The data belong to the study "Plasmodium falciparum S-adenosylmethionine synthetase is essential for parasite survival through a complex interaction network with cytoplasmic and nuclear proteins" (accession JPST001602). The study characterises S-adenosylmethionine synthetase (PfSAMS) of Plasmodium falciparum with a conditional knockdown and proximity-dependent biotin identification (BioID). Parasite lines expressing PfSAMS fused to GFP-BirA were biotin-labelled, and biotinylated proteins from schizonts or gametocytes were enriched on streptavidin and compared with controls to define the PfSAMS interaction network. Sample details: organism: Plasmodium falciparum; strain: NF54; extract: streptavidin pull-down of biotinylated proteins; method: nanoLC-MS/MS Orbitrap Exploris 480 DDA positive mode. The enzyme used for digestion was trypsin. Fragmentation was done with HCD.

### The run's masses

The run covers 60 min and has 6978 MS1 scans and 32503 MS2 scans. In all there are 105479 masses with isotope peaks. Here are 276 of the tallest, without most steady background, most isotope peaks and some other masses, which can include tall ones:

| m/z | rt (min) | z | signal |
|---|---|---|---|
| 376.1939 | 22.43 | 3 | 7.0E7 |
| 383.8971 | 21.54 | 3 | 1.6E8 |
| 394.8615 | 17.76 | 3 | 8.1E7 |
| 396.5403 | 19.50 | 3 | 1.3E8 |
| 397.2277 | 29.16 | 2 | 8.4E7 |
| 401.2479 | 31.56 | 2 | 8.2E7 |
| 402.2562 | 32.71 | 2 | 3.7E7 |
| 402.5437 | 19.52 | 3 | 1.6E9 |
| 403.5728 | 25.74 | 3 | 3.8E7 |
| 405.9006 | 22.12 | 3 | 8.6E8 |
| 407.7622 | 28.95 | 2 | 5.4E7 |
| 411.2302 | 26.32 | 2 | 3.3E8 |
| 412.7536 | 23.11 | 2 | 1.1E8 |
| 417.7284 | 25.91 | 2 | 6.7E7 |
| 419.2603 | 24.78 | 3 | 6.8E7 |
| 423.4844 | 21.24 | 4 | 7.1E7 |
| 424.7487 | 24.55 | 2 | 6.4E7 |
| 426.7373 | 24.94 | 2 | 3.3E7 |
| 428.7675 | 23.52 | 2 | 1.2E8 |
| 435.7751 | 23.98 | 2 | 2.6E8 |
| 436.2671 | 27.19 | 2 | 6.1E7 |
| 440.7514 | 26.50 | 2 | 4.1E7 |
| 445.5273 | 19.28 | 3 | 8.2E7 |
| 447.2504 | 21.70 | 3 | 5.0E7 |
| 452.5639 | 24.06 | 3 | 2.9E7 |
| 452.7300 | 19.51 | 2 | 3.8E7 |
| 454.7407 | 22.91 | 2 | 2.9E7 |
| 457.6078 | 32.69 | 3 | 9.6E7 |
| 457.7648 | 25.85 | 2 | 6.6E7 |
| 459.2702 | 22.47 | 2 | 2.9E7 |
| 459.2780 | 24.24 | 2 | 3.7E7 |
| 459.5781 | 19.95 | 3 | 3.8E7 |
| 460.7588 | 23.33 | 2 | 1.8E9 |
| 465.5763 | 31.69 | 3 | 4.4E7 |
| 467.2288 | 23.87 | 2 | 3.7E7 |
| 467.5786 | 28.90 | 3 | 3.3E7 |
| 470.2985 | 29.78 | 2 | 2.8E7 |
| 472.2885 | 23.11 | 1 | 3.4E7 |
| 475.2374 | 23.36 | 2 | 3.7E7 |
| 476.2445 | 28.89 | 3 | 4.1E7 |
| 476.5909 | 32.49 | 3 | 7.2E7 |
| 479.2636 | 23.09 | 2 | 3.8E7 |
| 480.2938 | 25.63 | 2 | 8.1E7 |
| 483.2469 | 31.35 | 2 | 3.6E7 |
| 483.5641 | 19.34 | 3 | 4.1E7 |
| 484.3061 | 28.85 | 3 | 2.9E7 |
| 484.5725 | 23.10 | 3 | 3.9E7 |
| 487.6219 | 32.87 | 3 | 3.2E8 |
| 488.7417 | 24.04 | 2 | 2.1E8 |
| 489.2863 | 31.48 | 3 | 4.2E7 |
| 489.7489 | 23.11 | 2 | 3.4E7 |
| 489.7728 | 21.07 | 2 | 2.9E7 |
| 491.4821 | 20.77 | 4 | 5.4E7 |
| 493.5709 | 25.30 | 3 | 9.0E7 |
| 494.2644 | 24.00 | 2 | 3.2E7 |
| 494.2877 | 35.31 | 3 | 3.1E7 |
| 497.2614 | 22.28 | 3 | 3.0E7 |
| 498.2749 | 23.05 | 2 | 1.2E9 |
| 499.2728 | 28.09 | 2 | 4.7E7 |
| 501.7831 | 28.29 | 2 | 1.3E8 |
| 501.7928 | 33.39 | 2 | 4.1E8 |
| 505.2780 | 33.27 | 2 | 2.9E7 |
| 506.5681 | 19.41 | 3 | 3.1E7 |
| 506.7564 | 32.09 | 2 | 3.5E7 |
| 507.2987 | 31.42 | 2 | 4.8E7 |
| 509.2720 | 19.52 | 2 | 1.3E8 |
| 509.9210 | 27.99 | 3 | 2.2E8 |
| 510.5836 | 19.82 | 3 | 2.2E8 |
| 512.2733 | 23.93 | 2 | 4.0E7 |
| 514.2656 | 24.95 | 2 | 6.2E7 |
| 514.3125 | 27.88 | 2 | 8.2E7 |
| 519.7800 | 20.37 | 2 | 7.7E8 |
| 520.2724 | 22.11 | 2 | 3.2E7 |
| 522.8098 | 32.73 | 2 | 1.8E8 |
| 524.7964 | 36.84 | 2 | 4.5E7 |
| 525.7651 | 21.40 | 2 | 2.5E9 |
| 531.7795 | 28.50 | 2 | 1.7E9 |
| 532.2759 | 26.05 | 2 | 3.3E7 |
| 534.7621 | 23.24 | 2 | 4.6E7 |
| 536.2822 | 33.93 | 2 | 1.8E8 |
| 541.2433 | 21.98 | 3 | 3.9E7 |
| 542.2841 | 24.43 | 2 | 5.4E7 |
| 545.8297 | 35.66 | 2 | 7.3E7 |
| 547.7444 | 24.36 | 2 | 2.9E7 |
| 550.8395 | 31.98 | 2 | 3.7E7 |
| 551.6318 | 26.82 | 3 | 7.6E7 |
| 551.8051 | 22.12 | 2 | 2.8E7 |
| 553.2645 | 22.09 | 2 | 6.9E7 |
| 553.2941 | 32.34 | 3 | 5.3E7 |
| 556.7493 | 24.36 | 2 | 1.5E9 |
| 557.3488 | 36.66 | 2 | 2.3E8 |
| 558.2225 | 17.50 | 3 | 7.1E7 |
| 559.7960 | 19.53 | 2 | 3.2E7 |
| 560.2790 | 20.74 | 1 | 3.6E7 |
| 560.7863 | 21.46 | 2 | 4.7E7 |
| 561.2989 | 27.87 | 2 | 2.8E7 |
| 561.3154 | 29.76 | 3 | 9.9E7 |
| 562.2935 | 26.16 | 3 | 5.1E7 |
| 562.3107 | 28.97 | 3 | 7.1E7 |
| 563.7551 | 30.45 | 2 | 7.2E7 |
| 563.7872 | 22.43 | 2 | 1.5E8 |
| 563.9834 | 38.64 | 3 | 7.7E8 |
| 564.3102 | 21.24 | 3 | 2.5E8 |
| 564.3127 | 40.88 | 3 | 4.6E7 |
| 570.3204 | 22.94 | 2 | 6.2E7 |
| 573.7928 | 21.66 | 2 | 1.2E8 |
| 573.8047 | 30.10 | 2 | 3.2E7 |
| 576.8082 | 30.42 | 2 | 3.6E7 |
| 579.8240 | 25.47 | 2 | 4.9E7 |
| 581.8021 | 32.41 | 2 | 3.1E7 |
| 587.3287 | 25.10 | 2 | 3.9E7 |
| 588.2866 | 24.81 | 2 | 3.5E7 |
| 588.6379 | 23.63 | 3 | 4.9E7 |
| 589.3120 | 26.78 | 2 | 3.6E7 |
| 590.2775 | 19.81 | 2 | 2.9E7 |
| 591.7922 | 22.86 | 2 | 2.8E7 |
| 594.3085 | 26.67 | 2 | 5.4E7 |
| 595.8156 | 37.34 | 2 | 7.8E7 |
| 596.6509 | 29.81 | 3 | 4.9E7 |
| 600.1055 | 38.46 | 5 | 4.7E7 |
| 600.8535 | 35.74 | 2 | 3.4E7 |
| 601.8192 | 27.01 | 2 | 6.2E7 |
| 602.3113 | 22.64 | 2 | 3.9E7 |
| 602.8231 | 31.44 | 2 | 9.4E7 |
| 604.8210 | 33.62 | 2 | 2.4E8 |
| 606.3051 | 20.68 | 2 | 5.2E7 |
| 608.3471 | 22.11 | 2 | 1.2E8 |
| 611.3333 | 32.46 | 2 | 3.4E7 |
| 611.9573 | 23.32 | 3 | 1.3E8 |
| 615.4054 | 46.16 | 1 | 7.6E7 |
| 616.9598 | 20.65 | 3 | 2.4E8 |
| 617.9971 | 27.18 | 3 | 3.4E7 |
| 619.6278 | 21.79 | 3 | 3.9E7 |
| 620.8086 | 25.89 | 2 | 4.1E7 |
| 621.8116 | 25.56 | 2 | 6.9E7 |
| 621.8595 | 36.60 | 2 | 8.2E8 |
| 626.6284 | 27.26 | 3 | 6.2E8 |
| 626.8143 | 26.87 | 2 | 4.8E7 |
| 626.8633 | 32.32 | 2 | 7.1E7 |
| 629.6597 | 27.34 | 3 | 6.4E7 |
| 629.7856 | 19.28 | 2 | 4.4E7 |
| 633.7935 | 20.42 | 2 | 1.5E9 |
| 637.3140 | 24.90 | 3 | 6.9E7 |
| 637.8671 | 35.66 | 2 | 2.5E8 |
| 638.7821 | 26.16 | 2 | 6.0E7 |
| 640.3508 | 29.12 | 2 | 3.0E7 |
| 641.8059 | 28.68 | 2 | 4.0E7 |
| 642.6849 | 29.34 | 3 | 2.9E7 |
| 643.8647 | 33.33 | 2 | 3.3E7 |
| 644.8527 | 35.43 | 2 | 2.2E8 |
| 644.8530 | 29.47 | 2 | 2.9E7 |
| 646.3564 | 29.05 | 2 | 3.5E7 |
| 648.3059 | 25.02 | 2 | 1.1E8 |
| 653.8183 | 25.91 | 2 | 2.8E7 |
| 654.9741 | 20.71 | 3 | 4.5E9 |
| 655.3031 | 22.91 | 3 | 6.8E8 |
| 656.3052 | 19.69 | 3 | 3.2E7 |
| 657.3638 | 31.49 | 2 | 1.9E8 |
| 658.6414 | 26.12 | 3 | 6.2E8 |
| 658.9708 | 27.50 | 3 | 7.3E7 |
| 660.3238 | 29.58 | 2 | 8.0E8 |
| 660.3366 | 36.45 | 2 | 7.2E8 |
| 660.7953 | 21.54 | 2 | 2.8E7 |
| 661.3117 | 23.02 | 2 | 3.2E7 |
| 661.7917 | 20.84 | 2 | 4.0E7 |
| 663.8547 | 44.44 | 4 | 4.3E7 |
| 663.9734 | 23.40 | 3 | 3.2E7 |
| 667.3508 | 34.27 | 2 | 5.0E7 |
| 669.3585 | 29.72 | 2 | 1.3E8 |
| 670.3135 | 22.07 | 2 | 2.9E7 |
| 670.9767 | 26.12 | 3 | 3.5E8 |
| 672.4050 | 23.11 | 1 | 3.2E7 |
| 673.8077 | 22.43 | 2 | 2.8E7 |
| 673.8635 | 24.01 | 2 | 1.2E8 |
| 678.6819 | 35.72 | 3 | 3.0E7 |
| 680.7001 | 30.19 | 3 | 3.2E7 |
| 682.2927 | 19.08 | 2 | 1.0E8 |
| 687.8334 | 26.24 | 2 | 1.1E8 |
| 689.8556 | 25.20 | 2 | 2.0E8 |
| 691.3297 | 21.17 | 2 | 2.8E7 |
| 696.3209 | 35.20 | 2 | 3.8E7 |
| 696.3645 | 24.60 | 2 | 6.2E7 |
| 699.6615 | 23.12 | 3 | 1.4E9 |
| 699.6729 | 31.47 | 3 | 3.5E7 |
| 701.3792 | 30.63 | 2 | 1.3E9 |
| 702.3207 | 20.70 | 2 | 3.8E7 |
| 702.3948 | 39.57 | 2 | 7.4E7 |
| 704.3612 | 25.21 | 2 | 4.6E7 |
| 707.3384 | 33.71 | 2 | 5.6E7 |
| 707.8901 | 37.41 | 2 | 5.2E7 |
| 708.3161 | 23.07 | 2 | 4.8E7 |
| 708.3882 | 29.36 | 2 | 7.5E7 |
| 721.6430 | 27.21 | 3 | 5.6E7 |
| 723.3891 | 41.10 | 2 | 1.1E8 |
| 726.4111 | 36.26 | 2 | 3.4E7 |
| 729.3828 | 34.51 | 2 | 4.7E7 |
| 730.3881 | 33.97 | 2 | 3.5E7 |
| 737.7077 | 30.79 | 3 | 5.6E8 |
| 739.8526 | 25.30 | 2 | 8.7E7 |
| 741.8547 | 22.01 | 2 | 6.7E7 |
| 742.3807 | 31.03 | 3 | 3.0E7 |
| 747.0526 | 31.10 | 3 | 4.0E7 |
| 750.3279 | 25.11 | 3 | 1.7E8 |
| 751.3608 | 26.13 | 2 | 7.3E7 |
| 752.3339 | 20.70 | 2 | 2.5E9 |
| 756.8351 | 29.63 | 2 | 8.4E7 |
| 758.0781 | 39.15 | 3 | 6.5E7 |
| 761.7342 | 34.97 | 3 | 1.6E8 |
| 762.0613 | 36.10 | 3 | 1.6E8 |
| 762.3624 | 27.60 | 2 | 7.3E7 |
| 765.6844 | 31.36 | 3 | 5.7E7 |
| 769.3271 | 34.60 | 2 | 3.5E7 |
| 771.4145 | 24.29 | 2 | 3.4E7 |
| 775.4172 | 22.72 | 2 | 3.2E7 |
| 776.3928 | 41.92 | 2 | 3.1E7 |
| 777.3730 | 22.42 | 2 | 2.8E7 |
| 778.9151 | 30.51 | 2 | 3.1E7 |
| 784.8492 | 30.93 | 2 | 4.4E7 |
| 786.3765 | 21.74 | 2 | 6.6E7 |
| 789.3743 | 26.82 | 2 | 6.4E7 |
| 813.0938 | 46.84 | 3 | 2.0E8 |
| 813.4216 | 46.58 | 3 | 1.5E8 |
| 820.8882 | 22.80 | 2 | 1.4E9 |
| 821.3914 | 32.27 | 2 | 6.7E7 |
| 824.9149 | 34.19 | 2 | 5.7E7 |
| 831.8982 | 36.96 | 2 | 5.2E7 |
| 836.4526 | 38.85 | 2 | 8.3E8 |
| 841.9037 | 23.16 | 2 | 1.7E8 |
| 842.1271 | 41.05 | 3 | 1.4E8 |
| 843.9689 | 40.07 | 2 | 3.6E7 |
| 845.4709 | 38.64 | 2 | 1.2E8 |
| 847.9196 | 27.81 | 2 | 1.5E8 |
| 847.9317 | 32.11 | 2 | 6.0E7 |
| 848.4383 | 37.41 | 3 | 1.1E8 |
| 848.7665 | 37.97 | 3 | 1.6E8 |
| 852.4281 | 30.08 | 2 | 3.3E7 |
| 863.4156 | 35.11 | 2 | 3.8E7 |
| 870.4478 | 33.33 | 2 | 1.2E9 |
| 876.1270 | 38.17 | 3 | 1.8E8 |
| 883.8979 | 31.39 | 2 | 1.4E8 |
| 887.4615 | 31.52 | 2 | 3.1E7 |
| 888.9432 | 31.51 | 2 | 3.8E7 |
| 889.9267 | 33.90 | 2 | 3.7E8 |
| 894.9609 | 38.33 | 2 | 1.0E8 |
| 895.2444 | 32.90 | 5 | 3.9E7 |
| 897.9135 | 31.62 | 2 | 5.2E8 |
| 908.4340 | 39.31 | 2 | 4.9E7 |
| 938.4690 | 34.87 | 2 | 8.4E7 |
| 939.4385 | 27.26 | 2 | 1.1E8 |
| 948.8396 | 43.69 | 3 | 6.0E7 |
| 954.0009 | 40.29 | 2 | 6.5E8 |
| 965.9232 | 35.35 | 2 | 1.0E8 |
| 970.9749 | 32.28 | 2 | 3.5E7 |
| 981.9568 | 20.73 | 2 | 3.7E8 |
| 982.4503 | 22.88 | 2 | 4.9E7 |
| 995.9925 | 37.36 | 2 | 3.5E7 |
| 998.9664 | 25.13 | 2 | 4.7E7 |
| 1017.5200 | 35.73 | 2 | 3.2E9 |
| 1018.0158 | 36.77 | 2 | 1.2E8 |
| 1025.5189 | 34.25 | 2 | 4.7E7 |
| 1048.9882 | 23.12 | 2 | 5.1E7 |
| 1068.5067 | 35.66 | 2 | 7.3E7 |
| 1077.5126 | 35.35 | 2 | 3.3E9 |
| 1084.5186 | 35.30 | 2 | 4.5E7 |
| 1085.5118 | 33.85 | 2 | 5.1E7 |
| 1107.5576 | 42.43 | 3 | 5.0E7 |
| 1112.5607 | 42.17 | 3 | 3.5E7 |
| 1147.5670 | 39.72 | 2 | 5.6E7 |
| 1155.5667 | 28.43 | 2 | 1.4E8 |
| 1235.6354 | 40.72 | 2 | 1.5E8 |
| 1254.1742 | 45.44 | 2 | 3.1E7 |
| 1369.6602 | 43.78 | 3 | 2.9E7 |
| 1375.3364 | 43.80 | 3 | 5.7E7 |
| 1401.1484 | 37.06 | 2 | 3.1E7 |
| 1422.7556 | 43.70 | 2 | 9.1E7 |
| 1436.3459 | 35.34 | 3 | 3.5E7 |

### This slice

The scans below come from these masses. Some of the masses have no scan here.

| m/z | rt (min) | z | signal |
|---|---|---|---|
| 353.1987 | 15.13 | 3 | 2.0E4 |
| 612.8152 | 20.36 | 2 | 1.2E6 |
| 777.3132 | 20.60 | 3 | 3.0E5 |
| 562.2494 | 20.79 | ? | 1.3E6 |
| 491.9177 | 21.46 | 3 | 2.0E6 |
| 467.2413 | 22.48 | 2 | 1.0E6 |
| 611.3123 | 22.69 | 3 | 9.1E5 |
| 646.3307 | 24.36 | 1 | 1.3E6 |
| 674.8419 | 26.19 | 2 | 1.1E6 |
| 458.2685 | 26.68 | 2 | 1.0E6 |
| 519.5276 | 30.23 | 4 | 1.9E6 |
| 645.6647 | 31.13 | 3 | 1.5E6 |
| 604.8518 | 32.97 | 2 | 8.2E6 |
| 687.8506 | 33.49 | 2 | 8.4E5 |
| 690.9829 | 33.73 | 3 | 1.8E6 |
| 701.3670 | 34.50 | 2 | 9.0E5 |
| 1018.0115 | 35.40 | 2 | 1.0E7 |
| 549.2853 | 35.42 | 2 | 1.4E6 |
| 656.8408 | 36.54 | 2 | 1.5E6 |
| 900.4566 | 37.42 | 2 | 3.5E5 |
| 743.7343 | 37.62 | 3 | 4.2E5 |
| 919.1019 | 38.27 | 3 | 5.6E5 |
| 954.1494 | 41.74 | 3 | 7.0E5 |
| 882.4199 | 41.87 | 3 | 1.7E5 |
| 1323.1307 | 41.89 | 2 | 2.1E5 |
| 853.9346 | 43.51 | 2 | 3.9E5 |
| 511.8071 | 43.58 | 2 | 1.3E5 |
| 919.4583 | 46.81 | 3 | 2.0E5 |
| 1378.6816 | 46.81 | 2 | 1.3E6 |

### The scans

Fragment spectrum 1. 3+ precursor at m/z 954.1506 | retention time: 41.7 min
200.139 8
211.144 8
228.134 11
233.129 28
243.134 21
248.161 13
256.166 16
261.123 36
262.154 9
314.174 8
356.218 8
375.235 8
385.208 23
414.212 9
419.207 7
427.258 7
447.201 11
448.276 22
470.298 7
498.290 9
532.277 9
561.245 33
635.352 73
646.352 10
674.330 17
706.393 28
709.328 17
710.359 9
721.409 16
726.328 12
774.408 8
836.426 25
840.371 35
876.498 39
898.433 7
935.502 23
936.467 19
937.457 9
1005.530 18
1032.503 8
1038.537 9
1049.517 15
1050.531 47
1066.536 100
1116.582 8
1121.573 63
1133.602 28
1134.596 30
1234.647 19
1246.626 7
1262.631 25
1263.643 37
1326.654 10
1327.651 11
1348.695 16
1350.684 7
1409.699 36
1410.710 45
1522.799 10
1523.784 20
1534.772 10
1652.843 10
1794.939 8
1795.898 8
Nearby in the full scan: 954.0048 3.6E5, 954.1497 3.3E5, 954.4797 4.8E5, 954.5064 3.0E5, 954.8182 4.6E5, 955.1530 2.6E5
Assigned peaks: 248.161 = y2 +TK, 448.276 = y4 +SL, 721.409 = y7 +SSV, 836.426 = y8 +D, 935.502 = y9 +V, 1050.531 = y10 +D, 1121.573 = y11 +A, 1234.647 = y12 +L, 1348.695 = y13 +N, 1534.772 = y14 +W, 228.134 = b2 +NL, 709.328 = b6, 840.371 = b7 +M, 1066.536 = b9 +LI, 1326.654 = b11 +PY, 1049.517 = b9-NH3, 200.139 = a2, 1038.537 = a9, 414.212 = int(WNL), 447.201 = int(PYW), 561.245 = int(PYWN), 674.330 = int(PYWNL), 1327.651 = b11 13C
Peptide matches:
1. NLETHNMLIPYWNLADVDSSVSLTK - high
Likely interfering peptide: AALELFEQEGLAPYLSR (2+), giving 256.166 = b3, 375.235 = y3, 385.208 = b4, 498.290 = b5, 635.352 = y5, 706.393 = y6, 774.408 = b7, 876.498 = y8, 1005.530 = y9, 1133.602 = y10, 1262.631 = y11, 1409.699 = y12, 1522.799 = y13

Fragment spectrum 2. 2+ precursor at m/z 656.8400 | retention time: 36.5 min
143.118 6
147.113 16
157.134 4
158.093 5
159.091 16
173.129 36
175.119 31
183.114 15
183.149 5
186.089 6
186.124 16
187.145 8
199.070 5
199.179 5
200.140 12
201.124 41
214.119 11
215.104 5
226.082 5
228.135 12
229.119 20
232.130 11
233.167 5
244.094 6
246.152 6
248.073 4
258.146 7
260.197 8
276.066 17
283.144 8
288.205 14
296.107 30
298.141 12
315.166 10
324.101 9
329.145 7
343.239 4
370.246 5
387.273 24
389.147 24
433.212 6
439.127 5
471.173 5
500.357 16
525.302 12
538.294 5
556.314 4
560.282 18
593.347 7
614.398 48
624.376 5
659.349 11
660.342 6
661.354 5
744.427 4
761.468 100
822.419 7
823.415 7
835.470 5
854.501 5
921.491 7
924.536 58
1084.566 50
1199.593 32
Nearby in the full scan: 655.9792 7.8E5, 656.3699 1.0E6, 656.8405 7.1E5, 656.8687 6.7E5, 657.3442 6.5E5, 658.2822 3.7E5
Assigned peaks: 175.119 = y1 +R, 288.205 = y2 +L, 387.273 = y3 +V, 500.357 = y4 +I, 614.398 = y5 +N, 761.468 = y6 +F, 924.536 = y7 +Y, 1084.566 = y8 +C(cam), 1199.593 = y9 +D, 229.119 = b2 +LD, 389.147 = b3 +C(cam), 158.093 = y1-NH3, 370.246 = y3-NH3, 201.124 = a2, 200.140 = int(NI-CO), 228.135 = int(NI), 248.073 = int(DC(cam)-CO), 276.066 = int(DC(cam)), 296.107 = int(C(cam)Y-CO), 324.101 = int(C(cam)Y), 439.127 = int(DC(cam)Y), 471.173 = int(C(cam)YF)
Peptide matches:
1. LDC(cam)YFNIVLR - high

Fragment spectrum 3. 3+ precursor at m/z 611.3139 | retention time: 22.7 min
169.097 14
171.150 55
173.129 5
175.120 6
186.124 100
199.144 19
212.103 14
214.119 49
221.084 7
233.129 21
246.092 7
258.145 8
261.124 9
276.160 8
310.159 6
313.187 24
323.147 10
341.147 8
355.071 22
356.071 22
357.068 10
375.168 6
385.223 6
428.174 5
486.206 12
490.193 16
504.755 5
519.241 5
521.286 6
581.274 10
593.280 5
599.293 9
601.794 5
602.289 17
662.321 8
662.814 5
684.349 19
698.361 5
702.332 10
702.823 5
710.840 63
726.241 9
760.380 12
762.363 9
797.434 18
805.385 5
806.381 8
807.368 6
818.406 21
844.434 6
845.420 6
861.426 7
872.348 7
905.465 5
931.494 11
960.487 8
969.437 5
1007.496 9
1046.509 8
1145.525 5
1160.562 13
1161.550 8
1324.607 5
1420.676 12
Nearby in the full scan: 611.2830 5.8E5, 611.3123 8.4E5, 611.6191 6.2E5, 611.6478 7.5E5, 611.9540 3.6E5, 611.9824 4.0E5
Assigned peaks: 276.160 = y2 +EK, 519.241 = y4 +NE, 818.406 = y7 +GNK, 931.494 = y8 +I, 1046.509 = y9 +D, 1160.562 = y10 +N, 662.321 = y11++ +Y, 1420.676 = y12 +P, 710.840 = y12++, 760.380 = y13++ +V, 214.119 = b2 +NV, 313.187 = b3 +V, 258.145 = y2-H2O, 702.332 = y12-NH3++, 186.124 = a2, 171.150 = int(VV-CO), 199.144 = int(VV), 233.129 = int(PY-CO), 261.124 = int(PY), 375.168 = int(PYN), 490.193 = int(PYND)
Peptide matches:
1. NVVVPYNDIGNKNEEK - high

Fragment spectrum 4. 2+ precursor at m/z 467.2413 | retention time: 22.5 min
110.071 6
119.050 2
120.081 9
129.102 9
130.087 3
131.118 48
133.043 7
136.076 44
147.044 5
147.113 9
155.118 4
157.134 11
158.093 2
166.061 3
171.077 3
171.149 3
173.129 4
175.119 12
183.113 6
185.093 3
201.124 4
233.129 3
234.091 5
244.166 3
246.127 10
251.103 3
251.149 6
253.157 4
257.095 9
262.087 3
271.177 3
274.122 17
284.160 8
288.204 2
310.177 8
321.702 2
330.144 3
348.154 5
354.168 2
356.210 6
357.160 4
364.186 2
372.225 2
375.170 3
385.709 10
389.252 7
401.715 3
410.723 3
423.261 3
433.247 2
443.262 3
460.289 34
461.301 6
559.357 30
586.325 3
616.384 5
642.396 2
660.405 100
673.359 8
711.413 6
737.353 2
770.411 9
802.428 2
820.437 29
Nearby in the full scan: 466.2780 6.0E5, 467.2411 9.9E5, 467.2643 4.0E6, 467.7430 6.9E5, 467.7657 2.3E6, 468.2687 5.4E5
Assigned peaks: 147.113 = y1 +K, 310.177 = y2 +Y, 423.261 = y3 +I, 586.325 = y4 +Y, 673.359 = y5 +S, 770.411 = y6 +P, 385.709 = y6++, 348.154 = b3 +YPS, 129.102 = y1-H2O, 130.087 = y1-NH3, 330.144 = b3-H2O, 233.129 = a2, 136.076 = imm. Y
Peptide matches:
1. YPSYIYK - high
Likely interfering peptide: LC(cam)TVATLR (2+), giving 175.119 = y1, 274.122 = b2, 288.204 = y2, 375.170 = b3, 389.252 = y3, 460.289 = y4, 559.357 = y5, 660.405 = y6, 820.437 = y7

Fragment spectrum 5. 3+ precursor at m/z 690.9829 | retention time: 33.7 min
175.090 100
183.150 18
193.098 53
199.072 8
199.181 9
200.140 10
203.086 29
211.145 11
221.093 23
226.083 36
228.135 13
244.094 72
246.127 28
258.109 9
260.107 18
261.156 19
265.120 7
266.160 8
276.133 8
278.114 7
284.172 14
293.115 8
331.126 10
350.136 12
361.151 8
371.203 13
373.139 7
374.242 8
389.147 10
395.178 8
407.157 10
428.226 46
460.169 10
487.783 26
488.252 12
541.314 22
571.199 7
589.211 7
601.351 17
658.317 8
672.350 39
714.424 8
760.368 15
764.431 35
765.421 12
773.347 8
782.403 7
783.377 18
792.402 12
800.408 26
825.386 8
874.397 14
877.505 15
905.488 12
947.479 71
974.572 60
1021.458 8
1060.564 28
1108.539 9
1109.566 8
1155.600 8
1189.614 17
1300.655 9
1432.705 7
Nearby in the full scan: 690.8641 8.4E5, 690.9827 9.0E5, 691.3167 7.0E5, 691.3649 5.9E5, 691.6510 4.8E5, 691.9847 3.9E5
Assigned peaks: 284.172 = y2 +HK, 371.203 = y3 +S, 428.226 = y4 +G, 541.314 = y5 +I, 672.350 = y6 +M, 800.408 = y7 +Q, 947.479 = y8 +F, 1060.564 = y9 +I, 1189.614 = y10 +E, 1432.705 = y12 +DQ, 760.368 = y13++ +S, 203.086 = b2 +AM, 260.107 = b3 +G, 266.160 = y2-H2O, 782.403 = y7-H2O, 783.377 = y7-NH3, 1300.655 = y11-NH3, 175.090 = a2, 331.126 = int(SDQ), 350.136 = int(GYE), 373.139 = int(DQE), 460.169 = int(ESDQ)
Peptide matches:
1. AMGYESDQEIFQMIGSHK - high
Likely interfering peptide: ENYPIYNILNK (2+), giving 244.094 = b2, 261.156 = y2, 374.242 = y3, 407.157 = b3, 764.431 = y6, 974.572 = y8

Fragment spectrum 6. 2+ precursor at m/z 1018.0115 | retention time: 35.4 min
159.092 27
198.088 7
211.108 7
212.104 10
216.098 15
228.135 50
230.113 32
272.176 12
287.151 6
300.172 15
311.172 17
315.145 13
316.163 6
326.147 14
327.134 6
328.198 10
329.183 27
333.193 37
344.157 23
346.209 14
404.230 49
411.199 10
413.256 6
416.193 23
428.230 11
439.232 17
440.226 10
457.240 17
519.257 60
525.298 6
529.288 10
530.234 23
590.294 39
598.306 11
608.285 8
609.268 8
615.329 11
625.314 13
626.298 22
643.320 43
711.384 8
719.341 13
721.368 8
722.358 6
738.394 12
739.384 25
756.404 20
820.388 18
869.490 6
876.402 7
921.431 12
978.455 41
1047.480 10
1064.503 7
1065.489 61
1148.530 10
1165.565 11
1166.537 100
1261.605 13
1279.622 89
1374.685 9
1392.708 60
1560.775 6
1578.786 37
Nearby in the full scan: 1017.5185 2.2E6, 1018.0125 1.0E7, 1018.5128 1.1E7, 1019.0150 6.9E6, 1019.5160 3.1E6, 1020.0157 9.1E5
Assigned peaks: nothing assigned
Peptide matches: no confident match

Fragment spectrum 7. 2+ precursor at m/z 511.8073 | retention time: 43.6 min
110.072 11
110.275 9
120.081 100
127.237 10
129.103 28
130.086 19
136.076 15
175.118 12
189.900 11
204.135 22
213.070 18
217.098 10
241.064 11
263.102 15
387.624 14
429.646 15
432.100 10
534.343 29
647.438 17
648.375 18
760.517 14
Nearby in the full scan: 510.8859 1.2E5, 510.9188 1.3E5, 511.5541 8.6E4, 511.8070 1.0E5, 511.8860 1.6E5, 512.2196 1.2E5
Assigned peaks: 175.118 = y1 +R, 534.343 = y4 +FLV, 760.517 = y6 +LI, 263.102 = b2 +FD, 120.081 = imm. F
Peptide matches:
1. FDLIFLVR - fairly high

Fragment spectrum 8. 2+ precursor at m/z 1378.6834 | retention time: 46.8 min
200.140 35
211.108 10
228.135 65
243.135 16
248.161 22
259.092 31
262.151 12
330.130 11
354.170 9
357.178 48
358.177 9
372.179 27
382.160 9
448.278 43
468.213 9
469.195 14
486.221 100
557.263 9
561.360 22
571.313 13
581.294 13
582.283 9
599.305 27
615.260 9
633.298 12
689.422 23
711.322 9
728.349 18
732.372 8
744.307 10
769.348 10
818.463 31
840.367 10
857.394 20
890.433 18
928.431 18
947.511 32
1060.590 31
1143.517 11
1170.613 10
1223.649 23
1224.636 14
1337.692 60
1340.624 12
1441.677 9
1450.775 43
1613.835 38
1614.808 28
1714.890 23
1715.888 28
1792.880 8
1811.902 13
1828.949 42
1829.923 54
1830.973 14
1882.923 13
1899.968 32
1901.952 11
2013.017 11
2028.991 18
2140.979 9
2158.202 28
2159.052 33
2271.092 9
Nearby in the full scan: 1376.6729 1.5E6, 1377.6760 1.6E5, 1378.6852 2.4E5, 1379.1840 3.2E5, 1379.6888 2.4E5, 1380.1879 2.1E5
Assigned peaks: 248.161 = y2 +TK, 448.278 = y4 +SI, 561.360 = y5 +L, 689.422 = y6 +Q, 818.463 = y7 +E, 947.511 = y8 +E, 1060.590 = y9 +L, 1223.649 = y10 +Y, 1337.692 = y11 +N, 1450.775 = y12 +I, 1613.835 = y13 +Y, 1714.890 = y14 +T, 1828.949 = y15 +N, 1899.968 = y16 +A, 2028.991 = y17 +E, 228.135 = b2 +NL, 357.178 = b3 +E, 486.221 = b4 +E, 599.305 = b5 +I, 728.349 = b6 +E, 857.394 = b7 +E, 928.431 = b8 +A, 1143.517 = b10 +NT, 1811.902 = y15-NH3, 1882.923 = y16-NH3, 211.108 = b2-NH3, 468.213 = b4-H2O, 469.195 = b4-NH3, 581.294 = b5-H2O, 582.283 = b5-NH3, 711.322 = b6-NH3, 840.367 = b7-NH3, 200.140 = a2, 571.313 = a5, 243.135 = int(LE), 259.092 = int(EE), 330.130 = int(EEA), 354.170 = int(LEE-H2O), 372.179 = int(LEE), 1715.888 = y14 13C
Peptide matches:
1. NLEEIEEANTYINYLEEQLSITK - high

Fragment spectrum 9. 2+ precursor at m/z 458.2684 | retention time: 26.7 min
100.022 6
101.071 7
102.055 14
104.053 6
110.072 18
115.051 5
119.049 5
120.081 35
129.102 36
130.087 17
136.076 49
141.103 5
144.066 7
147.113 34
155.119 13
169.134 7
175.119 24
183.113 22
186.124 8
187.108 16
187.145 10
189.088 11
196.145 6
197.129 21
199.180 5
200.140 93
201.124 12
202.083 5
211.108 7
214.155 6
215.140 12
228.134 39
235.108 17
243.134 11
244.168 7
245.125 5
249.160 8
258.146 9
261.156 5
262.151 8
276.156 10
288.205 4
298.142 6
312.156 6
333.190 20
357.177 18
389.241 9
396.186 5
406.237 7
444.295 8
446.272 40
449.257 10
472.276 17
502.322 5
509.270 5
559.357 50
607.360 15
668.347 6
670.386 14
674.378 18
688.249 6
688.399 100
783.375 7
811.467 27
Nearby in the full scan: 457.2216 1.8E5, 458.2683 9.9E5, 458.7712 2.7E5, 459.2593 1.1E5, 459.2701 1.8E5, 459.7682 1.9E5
Assigned peaks: 175.119 = y1 +R, 262.151 = y2 +S, 333.190 = y3 +A, 446.272 = y4 +L, 559.357 = y5 +I, 688.399 = y6 +E, 228.134 = b2 +NL, 357.177 = b3 +E, 245.125 = y2-NH3, 670.386 = y6-H2O, 211.108 = b2-NH3, 200.140 = a2, 449.257 = precursor-H2O++, 215.140 = int(LE-CO), 243.134 = int(LE), 102.055 = imm. E
Peptide matches:
1. NLEILASR - high

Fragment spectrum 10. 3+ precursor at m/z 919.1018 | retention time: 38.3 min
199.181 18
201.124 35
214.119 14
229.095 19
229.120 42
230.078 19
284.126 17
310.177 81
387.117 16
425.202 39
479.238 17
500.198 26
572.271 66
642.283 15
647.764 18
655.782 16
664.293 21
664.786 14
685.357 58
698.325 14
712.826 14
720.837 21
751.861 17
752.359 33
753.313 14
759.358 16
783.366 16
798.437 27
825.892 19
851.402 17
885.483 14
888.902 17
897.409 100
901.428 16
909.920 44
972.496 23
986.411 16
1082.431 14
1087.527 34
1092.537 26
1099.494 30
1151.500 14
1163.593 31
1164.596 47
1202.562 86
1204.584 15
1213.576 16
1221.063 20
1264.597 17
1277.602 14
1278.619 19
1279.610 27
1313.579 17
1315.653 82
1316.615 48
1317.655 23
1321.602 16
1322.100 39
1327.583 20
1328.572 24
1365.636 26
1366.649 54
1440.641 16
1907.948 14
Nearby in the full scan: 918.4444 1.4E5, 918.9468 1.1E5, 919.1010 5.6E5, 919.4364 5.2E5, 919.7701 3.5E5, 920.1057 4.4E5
Assigned peaks: 310.177 = y2 +YK, 425.202 = y3 +D, 572.271 = y4 +F, 685.357 = y5 +L, 798.437 = y6 +I, 885.483 = y7 +S, 972.496 = y8 +S, 1087.527 = y9 +D, 1202.562 = y10 +D, 1315.653 = y11 +I, 1092.537 = y18++, 1321.602 = y22++, 229.120 = b2 +ID, 1099.494 = b9, 1327.583 = b11 +NN, 664.293 = b11++, 1440.641 = b12 +I, 720.837 = b12++, 655.782 = b11-NH3++, 825.892 = b14-H2O++, 201.124 = a2, 229.095 = int(NN), 230.078 = int(DN), 479.238 = int(IHNN), 1322.100 = y22++ 13C
Peptide matches:
1. IDNNDNYIHNNIIDDSSILFDYK - high

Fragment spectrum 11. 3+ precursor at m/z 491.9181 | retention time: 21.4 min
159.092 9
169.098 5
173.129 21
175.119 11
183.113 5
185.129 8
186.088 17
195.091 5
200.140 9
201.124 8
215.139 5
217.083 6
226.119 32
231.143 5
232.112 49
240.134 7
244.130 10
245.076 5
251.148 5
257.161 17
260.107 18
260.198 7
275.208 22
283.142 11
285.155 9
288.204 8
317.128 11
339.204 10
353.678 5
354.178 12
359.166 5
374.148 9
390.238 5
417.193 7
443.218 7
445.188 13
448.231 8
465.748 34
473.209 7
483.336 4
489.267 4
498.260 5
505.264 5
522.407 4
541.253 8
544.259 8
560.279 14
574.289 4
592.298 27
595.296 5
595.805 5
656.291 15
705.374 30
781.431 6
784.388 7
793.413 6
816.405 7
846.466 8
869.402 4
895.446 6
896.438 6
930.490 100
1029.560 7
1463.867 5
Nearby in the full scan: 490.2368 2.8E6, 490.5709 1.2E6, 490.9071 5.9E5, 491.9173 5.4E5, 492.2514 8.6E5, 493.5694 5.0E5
Assigned peaks: 275.208 = y2 +KK, 390.238 = y3 +D, 505.264 = y4 +D, 592.298 = y5 +S, 705.374 = y6 +I, 930.490 = y8 +PQ, 465.748 = y8++, 1029.560 = y9 +V, 595.296 = y10++ +C(cam), 186.088 = b3 +AGG, 285.155 = b4 +V, 445.188 = b5 +C(cam), 544.259 = b6 +V, 244.130 = y4-H2O++, 574.289 = y5-H2O, 816.405 = y7-NH3, 257.161 = a4, 417.193 = a5, 173.129 = int(IS-CO), 183.113 = int(IS-H2O), 201.124 = int(IS), 226.119 = int(PQ), 232.112 = int(VC(cam)-CO), 260.107 = int(VC(cam)), 317.128 = int(GVC(cam)), 339.204 = int(PQI), 374.148 = int(GGVC(cam)), 656.291 = int(PQISDD)
Peptide matches:
1. AGGVC(cam)VPQISDDKK - high

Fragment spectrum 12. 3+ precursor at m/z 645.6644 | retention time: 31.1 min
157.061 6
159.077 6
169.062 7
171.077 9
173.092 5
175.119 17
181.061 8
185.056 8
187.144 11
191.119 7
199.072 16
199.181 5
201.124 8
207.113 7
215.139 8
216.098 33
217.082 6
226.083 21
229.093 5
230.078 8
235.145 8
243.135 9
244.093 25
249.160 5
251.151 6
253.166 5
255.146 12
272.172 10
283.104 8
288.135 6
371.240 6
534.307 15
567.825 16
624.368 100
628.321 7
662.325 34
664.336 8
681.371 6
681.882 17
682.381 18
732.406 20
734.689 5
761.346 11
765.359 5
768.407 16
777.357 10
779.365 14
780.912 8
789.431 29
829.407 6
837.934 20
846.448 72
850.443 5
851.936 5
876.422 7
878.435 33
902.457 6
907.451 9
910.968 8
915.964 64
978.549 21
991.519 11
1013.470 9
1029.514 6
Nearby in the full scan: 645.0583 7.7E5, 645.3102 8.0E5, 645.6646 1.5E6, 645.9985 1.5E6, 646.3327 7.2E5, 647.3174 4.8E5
Assigned peaks: 175.119 = y1 +R, 272.172 = y2 +P, 371.240 = y3 +V, 534.307 = y4 +Y, 681.371 = y5 +F, 768.407 = y6 +S, 978.549 = y8 +PI, 567.825 = y9++ +R, 624.368 = y10++ +I, 681.882 = y11++ +D, 732.406 = y12++ +T, 789.431 = y13++ +N, 846.448 = y14++ +N, 910.968 = y15++ +E, 244.093 = b2 +NE, 255.146 = y2-NH3, 780.912 = y13-NH3++, 837.934 = y14-NH3++, 902.457 = y15-NH3++, 226.083 = b2-H2O, 216.098 = a2, 199.072 = int(TD-H2O), 201.124 = int(IS), 217.082 = int(TD), 229.093 = int(NN), 682.381 = y11++ 13C
Peptide matches:
1. NENNTDIRPISFYVPR - high

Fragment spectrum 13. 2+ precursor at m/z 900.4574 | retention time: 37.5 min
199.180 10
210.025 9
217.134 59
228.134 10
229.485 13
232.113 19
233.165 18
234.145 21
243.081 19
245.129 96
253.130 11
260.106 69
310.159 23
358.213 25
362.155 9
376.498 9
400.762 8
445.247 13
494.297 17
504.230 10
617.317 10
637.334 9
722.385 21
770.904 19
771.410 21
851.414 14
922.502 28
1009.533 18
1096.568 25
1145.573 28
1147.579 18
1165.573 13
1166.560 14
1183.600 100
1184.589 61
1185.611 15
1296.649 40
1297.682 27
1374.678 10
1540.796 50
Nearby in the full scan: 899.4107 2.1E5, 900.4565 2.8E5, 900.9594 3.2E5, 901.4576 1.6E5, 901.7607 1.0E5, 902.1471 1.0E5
Assigned peaks: 234.145 = y2 +SK, 494.297 = y4 +FL, 722.385 = y6 +NN, 922.502 = y8 +SL, 1009.533 = y9 +S, 1096.568 = y10 +S, 1183.600 = y11 +S, 1540.796 = y14 +PFI, 770.904 = y14++, 260.106 = b2 +VC(cam), 504.230 = b4 +PF, 617.317 = b5 +I, 1165.573 = y11-H2O, 1166.560 = y11-NH3, 232.113 = a2, 217.134 = int(PF-CO), 228.134 = int(LN), 245.129 = int(PF), 358.213 = int(PFI), 445.247 = int(PFIS), 771.410 = y14++ 13C
Peptide matches:
1. VC(cam)PFISSSSLNNFLSK - high

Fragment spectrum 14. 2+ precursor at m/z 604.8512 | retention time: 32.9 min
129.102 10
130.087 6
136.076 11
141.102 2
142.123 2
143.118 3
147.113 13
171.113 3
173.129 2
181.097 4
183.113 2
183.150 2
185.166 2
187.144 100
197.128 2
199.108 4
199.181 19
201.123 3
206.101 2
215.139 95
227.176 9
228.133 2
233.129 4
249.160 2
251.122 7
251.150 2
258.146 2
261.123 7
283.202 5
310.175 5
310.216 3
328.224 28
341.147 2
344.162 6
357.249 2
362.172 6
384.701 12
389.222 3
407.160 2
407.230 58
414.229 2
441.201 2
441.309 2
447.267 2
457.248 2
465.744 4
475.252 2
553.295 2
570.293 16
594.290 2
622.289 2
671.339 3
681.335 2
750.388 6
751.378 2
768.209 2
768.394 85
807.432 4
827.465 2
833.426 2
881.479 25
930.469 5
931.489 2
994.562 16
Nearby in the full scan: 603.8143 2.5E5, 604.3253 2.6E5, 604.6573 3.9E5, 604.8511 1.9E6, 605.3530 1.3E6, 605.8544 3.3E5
Assigned peaks: 147.113 = y1 +K, 310.175 = y2 +Y, 407.230 = y3 +P, 570.293 = y4 +Y, 671.339 = y5 +T, 768.394 = y6 +P, 384.701 = y6++, 881.479 = y7 +I, 994.562 = y8 +I, 215.139 = b2 +TL, 328.224 = b3 +I, 441.309 = b4 +I, 129.102 = y1-H2O, 130.087 = y1-NH3, 389.222 = y3-H2O, 750.388 = y6-H2O, 197.128 = b2-H2O, 310.216 = b3-H2O, 187.144 = a2, 171.113 = int(PT-CO), 181.097 = int(PT-H2O), 199.108 = int(PT), 199.181 = int(LI-CO), 227.176 = int(LI), 233.129 = int(YP-CO), 261.123 = int(YP), 344.162 = int(PTY-H2O), 362.172 = int(PTY), 475.252 = int(IPTY), 622.289 = int(PTYPY), 136.076 = imm. Y
Peptide matches:
1. TLIIPTYPYK - high

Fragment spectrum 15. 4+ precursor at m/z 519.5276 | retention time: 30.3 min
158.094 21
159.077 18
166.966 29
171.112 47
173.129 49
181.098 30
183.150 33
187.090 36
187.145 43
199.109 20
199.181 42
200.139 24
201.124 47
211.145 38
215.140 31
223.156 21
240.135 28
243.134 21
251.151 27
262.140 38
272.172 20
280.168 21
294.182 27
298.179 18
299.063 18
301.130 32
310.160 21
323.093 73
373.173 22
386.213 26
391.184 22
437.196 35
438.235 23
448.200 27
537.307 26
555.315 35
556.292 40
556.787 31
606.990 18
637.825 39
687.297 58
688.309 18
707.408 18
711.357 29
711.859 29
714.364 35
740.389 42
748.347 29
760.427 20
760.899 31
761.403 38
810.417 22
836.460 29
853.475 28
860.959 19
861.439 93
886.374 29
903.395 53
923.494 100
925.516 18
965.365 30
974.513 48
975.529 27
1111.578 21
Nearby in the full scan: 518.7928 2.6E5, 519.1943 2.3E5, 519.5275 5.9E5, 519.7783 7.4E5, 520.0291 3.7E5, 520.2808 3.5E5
Assigned peaks: 262.140 = y2 +DK, 391.184 = y3 +E, 748.347 = y6 +NDK, 861.439 = y7 +I, 974.513 = y8 +I, 1111.578 = y9 +H, 556.292 = y9++, 637.825 = y10++ +Y, 711.357 = y11++ +F, 760.899 = y12++ +V, 810.417 = y13++ +V, 860.959 = y14++ +T, 555.315 = b5, 373.173 = y3-H2O, 187.090 = y3-H2O++, 240.135 = b2-H2O, 438.235 = b4-H2O, 537.307 = b5-H2O, 280.168 = int(PTV-H2O), 298.179 = int(PTV), 448.200 = int(FYH), 711.859 = y11++ 13C, 761.403 = y12++ 13C
Peptide matches:
1. (ac)-SKPTVVFYHIINDKEDK - fairly high
2. SK(ac)PTVVFYHIINDKEDK - very low

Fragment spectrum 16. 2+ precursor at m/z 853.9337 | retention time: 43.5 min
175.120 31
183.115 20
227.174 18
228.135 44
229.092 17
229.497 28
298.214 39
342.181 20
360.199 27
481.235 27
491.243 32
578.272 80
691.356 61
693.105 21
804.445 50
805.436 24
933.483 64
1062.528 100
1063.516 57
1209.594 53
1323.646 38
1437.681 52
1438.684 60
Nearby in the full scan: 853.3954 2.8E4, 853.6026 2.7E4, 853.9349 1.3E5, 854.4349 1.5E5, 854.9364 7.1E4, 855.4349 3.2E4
Assigned peaks: 175.120 = y1 +R, 360.199 = y3 +AN, 491.243 = y4 +M, 578.272 = y5 +S, 691.356 = y6 +L, 804.445 = y7 +I, 933.483 = y8 +E, 1062.528 = y9 +E, 1209.594 = y10 +F, 1323.646 = y11 +N, 1437.681 = y12 +N, 227.174 = int(IL), 228.135 = int(IN), 229.092 = int(NN), 1438.684 = y12 13C
Peptide matches:
1. GVINNFEEILSMANR - high

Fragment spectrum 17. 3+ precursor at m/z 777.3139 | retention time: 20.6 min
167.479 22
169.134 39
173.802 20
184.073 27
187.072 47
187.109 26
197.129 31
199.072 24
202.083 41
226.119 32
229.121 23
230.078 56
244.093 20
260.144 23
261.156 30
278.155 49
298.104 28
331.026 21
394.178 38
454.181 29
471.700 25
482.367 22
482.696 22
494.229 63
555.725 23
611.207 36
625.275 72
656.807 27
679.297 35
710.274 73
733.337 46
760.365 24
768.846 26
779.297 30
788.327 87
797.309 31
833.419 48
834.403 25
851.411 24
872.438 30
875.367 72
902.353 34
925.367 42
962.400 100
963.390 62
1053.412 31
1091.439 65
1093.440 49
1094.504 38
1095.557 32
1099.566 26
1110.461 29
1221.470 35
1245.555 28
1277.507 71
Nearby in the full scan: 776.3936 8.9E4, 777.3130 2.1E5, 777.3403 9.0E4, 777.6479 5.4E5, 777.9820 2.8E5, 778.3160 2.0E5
Assigned peaks: 278.155 = y2 +MK, 494.229 = y4 +SE, 625.275 = y5 +M, 788.327 = y6 +Y, 875.367 = y7 +S, 962.400 = y8 +S, 1091.439 = y9 +E, 1277.507 = y11 +GE, 230.078 = b2 +ND, 611.207 = b5 +DEH, 710.274 = b6 +V, 797.309 = b7 +S, 925.367 = b8 +Q, 1053.412 = b9 +Q, 1110.461 = b10 +G, 555.725 = b10++, 260.144 = y2-H2O, 779.297 = b7-H2O, 454.181 = b8-H2O++, 1221.470 = b11-H2O, 202.083 = a2, 187.072 = int(GE), 187.109 = int(VS)
Peptide matches:
1. NDDEHVSQQGEESSYMSEMK - high

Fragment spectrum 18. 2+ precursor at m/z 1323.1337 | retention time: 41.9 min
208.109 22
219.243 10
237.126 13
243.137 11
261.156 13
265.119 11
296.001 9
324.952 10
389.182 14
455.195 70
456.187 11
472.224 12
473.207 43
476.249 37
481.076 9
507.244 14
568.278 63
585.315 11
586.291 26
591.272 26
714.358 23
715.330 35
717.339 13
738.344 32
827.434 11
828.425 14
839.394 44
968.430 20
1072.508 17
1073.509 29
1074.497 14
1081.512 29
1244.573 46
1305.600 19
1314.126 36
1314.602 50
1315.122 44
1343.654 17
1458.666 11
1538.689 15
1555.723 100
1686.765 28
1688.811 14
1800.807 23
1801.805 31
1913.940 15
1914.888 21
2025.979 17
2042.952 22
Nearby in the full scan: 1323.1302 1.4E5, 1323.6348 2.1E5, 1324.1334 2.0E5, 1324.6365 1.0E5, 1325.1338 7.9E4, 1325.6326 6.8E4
Assigned peaks: 261.156 = y2 +NK, 476.249 = y4 +SQ, 591.272 = y5 +D, 738.344 = y6 +F, 839.394 = y7 +T, 968.430 = y8 +E, 1081.512 = y9 +L, 1244.573 = y10 +Y, 1343.654 = y11 +V, 1458.666 = y12 +D, 1555.723 = y13 +P, 1686.765 = y14 +M, 1800.807 = y15 +N, 2042.952 = y17 +EL, 389.182 = b3 +QPY, 1538.689 = y13-NH3, 208.109 = b2-H2O, 472.224 = b4-H2O, 473.207 = b4-NH3, 586.291 = b5-NH3, 714.358 = b6-H2O, 715.330 = b6-NH3, 827.434 = b7-H2O, 828.425 = b7-NH3, 1072.508 = b9-H2O, 1073.509 = b9-NH3, 1314.126 = precursor-H2O++, 1314.602 = precursor-NH3++, 265.119 = int(YT), 507.244 = int(YTIE), 717.339 = int(PDVYLE), 1801.805 = y15 13C
Peptide matches:
1. QPYTIELNMPDVYLETFDSQNK - high

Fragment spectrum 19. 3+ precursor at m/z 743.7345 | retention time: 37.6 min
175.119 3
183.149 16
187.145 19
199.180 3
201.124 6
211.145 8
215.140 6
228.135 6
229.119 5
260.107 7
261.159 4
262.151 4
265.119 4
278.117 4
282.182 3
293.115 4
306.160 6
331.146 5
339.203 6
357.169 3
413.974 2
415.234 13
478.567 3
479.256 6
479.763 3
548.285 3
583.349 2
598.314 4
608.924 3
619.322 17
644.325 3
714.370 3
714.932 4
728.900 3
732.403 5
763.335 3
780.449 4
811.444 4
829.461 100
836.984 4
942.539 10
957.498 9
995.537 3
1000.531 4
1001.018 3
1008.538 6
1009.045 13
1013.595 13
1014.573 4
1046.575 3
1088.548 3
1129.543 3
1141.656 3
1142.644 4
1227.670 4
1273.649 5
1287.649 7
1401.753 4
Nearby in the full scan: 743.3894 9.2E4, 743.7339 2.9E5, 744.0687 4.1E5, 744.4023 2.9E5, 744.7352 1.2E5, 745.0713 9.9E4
Assigned peaks: 175.119 = y1 +R, 306.160 = y2 +M, 548.285 = y4 +LE, 619.322 = y5 +A, 732.403 = y6 +I, 942.539 = y8 +IP, 1013.595 = y9 +A, 1141.656 = y10 +Q, 293.115 = b2 +YE, 829.461 = b7, 415.234 = b7++, 957.498 = b8 +Q, 479.256 = b8++, 1088.548 = b9 +M, 1287.649 = b11 +QA, 644.325 = b11++, 811.444 = b7-H2O, 265.119 = a2, 183.149 = int(PI-CO), 211.145 = int(PI), 260.107 = int(QM), 282.182 = int(AIP), 331.146 = int(MQA), 339.203 = int(PIQ)
Peptide matches:
1. YEKPTPIQMQAIPIALEMR - high

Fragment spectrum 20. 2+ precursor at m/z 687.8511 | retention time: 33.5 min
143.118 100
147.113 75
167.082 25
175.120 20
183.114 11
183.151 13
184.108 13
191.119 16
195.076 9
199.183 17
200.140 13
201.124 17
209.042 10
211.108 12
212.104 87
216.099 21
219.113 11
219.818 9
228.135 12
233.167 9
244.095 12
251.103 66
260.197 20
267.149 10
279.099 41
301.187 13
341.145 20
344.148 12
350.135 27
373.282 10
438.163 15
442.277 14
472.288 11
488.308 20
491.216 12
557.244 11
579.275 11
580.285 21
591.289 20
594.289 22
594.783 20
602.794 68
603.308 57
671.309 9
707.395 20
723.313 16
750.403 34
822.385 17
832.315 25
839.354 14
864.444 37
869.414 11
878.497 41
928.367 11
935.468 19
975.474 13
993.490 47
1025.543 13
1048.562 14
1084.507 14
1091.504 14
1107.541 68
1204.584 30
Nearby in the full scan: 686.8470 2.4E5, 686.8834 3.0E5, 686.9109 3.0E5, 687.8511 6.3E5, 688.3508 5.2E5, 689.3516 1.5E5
Assigned peaks: 147.113 = y1 +K, 260.197 = y2 +L, 373.282 = y3 +L, 488.308 = y4 +D, 750.403 = y6 +FD, 864.444 = y7 +N, 993.490 = y8 +E, 1107.541 = y9 +N, 1204.584 = y10 +P, 602.794 = y10++, 975.474 = y8-H2O, 594.289 = y10-NH3++, 143.118 = a2, 341.145 = int(PNE), 344.148 = int(DDL), 491.216 = int(FDDL)
Peptide matches:
1. GIPNENFDDLLK - high

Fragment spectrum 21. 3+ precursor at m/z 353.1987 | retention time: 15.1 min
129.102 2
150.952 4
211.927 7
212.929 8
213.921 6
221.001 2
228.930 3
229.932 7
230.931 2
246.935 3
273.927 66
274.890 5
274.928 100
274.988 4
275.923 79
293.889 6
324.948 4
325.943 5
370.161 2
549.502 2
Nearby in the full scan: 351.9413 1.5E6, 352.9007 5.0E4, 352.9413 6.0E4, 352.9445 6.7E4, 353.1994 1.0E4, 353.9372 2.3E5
Assigned peaks: nothing assigned
Peptide matches: unassigned

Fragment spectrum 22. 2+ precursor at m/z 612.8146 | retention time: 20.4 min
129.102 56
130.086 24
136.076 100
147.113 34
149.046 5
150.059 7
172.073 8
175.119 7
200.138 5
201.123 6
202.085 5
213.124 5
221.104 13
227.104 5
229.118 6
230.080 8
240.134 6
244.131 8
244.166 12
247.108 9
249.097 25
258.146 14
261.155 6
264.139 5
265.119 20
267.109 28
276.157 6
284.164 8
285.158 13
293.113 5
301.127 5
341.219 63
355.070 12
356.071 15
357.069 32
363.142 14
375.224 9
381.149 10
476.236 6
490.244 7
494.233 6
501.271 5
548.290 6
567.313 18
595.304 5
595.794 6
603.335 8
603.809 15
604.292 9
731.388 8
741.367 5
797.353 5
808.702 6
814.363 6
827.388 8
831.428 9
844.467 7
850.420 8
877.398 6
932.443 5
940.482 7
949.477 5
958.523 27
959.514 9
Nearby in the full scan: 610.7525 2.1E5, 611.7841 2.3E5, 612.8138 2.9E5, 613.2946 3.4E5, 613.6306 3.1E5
Assigned peaks: 147.113 = y1 +K, 276.157 = y2 +E, 375.224 = y3 +V, 490.244 = y4 +D, 603.335 = y5 +I, 731.388 = y6 +Q, 844.467 = y7 +L, 958.523 = y8 +N, 548.290 = y9++ +H, 267.109 = b2 +EH, 381.149 = b3 +N, 494.233 = b4 +L, 850.420 = b7 +QID, 949.477 = b8 +V, 129.102 = y1-H2O, 130.086 = y1-NH3, 258.146 = y2-H2O, 249.097 = b2-H2O, 363.142 = b3-H2O, 932.443 = b8-NH3, 603.809 = precursor-H2O++, 604.292 = precursor-NH3++
Peptide matches:
1. EHNLQIDVEK - high

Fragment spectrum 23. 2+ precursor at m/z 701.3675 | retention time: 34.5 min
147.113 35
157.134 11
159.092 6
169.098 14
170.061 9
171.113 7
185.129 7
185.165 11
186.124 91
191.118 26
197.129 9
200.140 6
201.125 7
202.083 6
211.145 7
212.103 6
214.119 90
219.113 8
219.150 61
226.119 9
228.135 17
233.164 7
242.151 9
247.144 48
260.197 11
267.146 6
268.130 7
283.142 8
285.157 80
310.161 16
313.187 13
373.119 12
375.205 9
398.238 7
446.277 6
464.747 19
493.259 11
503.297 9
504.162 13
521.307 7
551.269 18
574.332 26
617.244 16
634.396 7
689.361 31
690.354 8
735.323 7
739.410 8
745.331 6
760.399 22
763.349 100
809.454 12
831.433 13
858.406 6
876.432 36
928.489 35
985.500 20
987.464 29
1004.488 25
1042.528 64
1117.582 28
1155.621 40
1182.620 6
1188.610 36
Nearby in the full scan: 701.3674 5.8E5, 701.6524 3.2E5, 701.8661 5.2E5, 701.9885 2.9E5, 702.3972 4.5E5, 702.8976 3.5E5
Assigned peaks: 147.113 = y1 +K, 260.197 = y2 +L, 551.269 = y4 +C(cam)M, 763.349 = y6 +PD, 876.432 = y7 +L, 1004.488 = y8 +Q, 1117.582 = y9 +I, 1188.610 = y10 +A, 214.119 = b2 +NV, 285.157 = b3 +A, 398.238 = b4 +I, 745.331 = y6-H2O, 987.464 = y8-NH3, 267.146 = b3-H2O, 268.130 = b3-NH3, 186.124 = a2, 157.134 = int(AI-CO), 171.113 = int(VA), 185.129 = int(AI), 211.145 = int(LP), 242.151 = int(IQ), 313.187 = int(AIQ), 373.119 = int(PDC(cam)), 504.162 = int(PDC(cam)M), 617.244 = int(PDC(cam)ML)
Peptide matches:
1. NVAIQLPDC(cam)MLK - high
Likely interfering peptide: FVLGGPAADAGLTGR (2+), giving 247.144 = b2, 503.297 = y5, 574.332 = y6, 689.361 = y7, 760.399 = y8, 831.433 = y9, 928.489 = y10, 1042.528 = y12, 1155.621 = y13

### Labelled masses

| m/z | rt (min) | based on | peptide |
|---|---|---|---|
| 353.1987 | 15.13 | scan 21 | no label |
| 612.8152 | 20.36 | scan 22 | EHNLQIDVEK |
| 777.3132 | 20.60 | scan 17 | NDDEHVSQQGEESSYMSEMK |
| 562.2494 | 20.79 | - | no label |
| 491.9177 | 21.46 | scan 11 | AGGVC(cam)VPQISDDKK |
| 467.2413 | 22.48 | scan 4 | YPSYIYK |
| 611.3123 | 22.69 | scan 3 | NVVVPYNDIGNKNEEK |
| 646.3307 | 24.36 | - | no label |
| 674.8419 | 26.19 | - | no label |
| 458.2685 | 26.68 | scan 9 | NLEILASR |
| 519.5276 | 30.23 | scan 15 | (ac)-SKPTVVFYHIINDKEDK (site uncertain) |
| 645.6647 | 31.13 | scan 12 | NENNTDIRPISFYVPR |
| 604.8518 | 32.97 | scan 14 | TLIIPTYPYK |
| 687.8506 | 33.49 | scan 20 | GIPNENFDDLLK |
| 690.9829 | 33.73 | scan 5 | AMGYESDQEIFQMIGSHK |
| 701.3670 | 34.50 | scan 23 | NVAIQLPDC(cam)MLK |
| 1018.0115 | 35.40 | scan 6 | no label |
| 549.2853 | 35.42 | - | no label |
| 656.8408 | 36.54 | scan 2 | LDC(cam)YFNIVLR |
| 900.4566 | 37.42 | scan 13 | VC(cam)PFISSSSLNNFLSK |
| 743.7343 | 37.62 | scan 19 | YEKPTPIQMQAIPIALEMR |
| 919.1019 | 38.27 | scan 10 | IDNNDNYIHNNIIDDSSILFDYK |
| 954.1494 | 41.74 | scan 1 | NLETHNMLIPYWNLADVDSSVSLTK |
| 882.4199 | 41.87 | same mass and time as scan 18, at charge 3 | QPYTIELNMPDVYLETFDSQNK |
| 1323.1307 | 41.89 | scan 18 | QPYTIELNMPDVYLETFDSQNK |
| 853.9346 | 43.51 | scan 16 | GVINNFEEILSMANR |
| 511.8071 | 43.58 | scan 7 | FDLIFLVR |
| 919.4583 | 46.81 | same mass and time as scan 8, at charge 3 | NLEEIEEANTYINYLEEQLSITK |
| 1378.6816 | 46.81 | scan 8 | NLEEIEEANTYINYLEEQLSITK |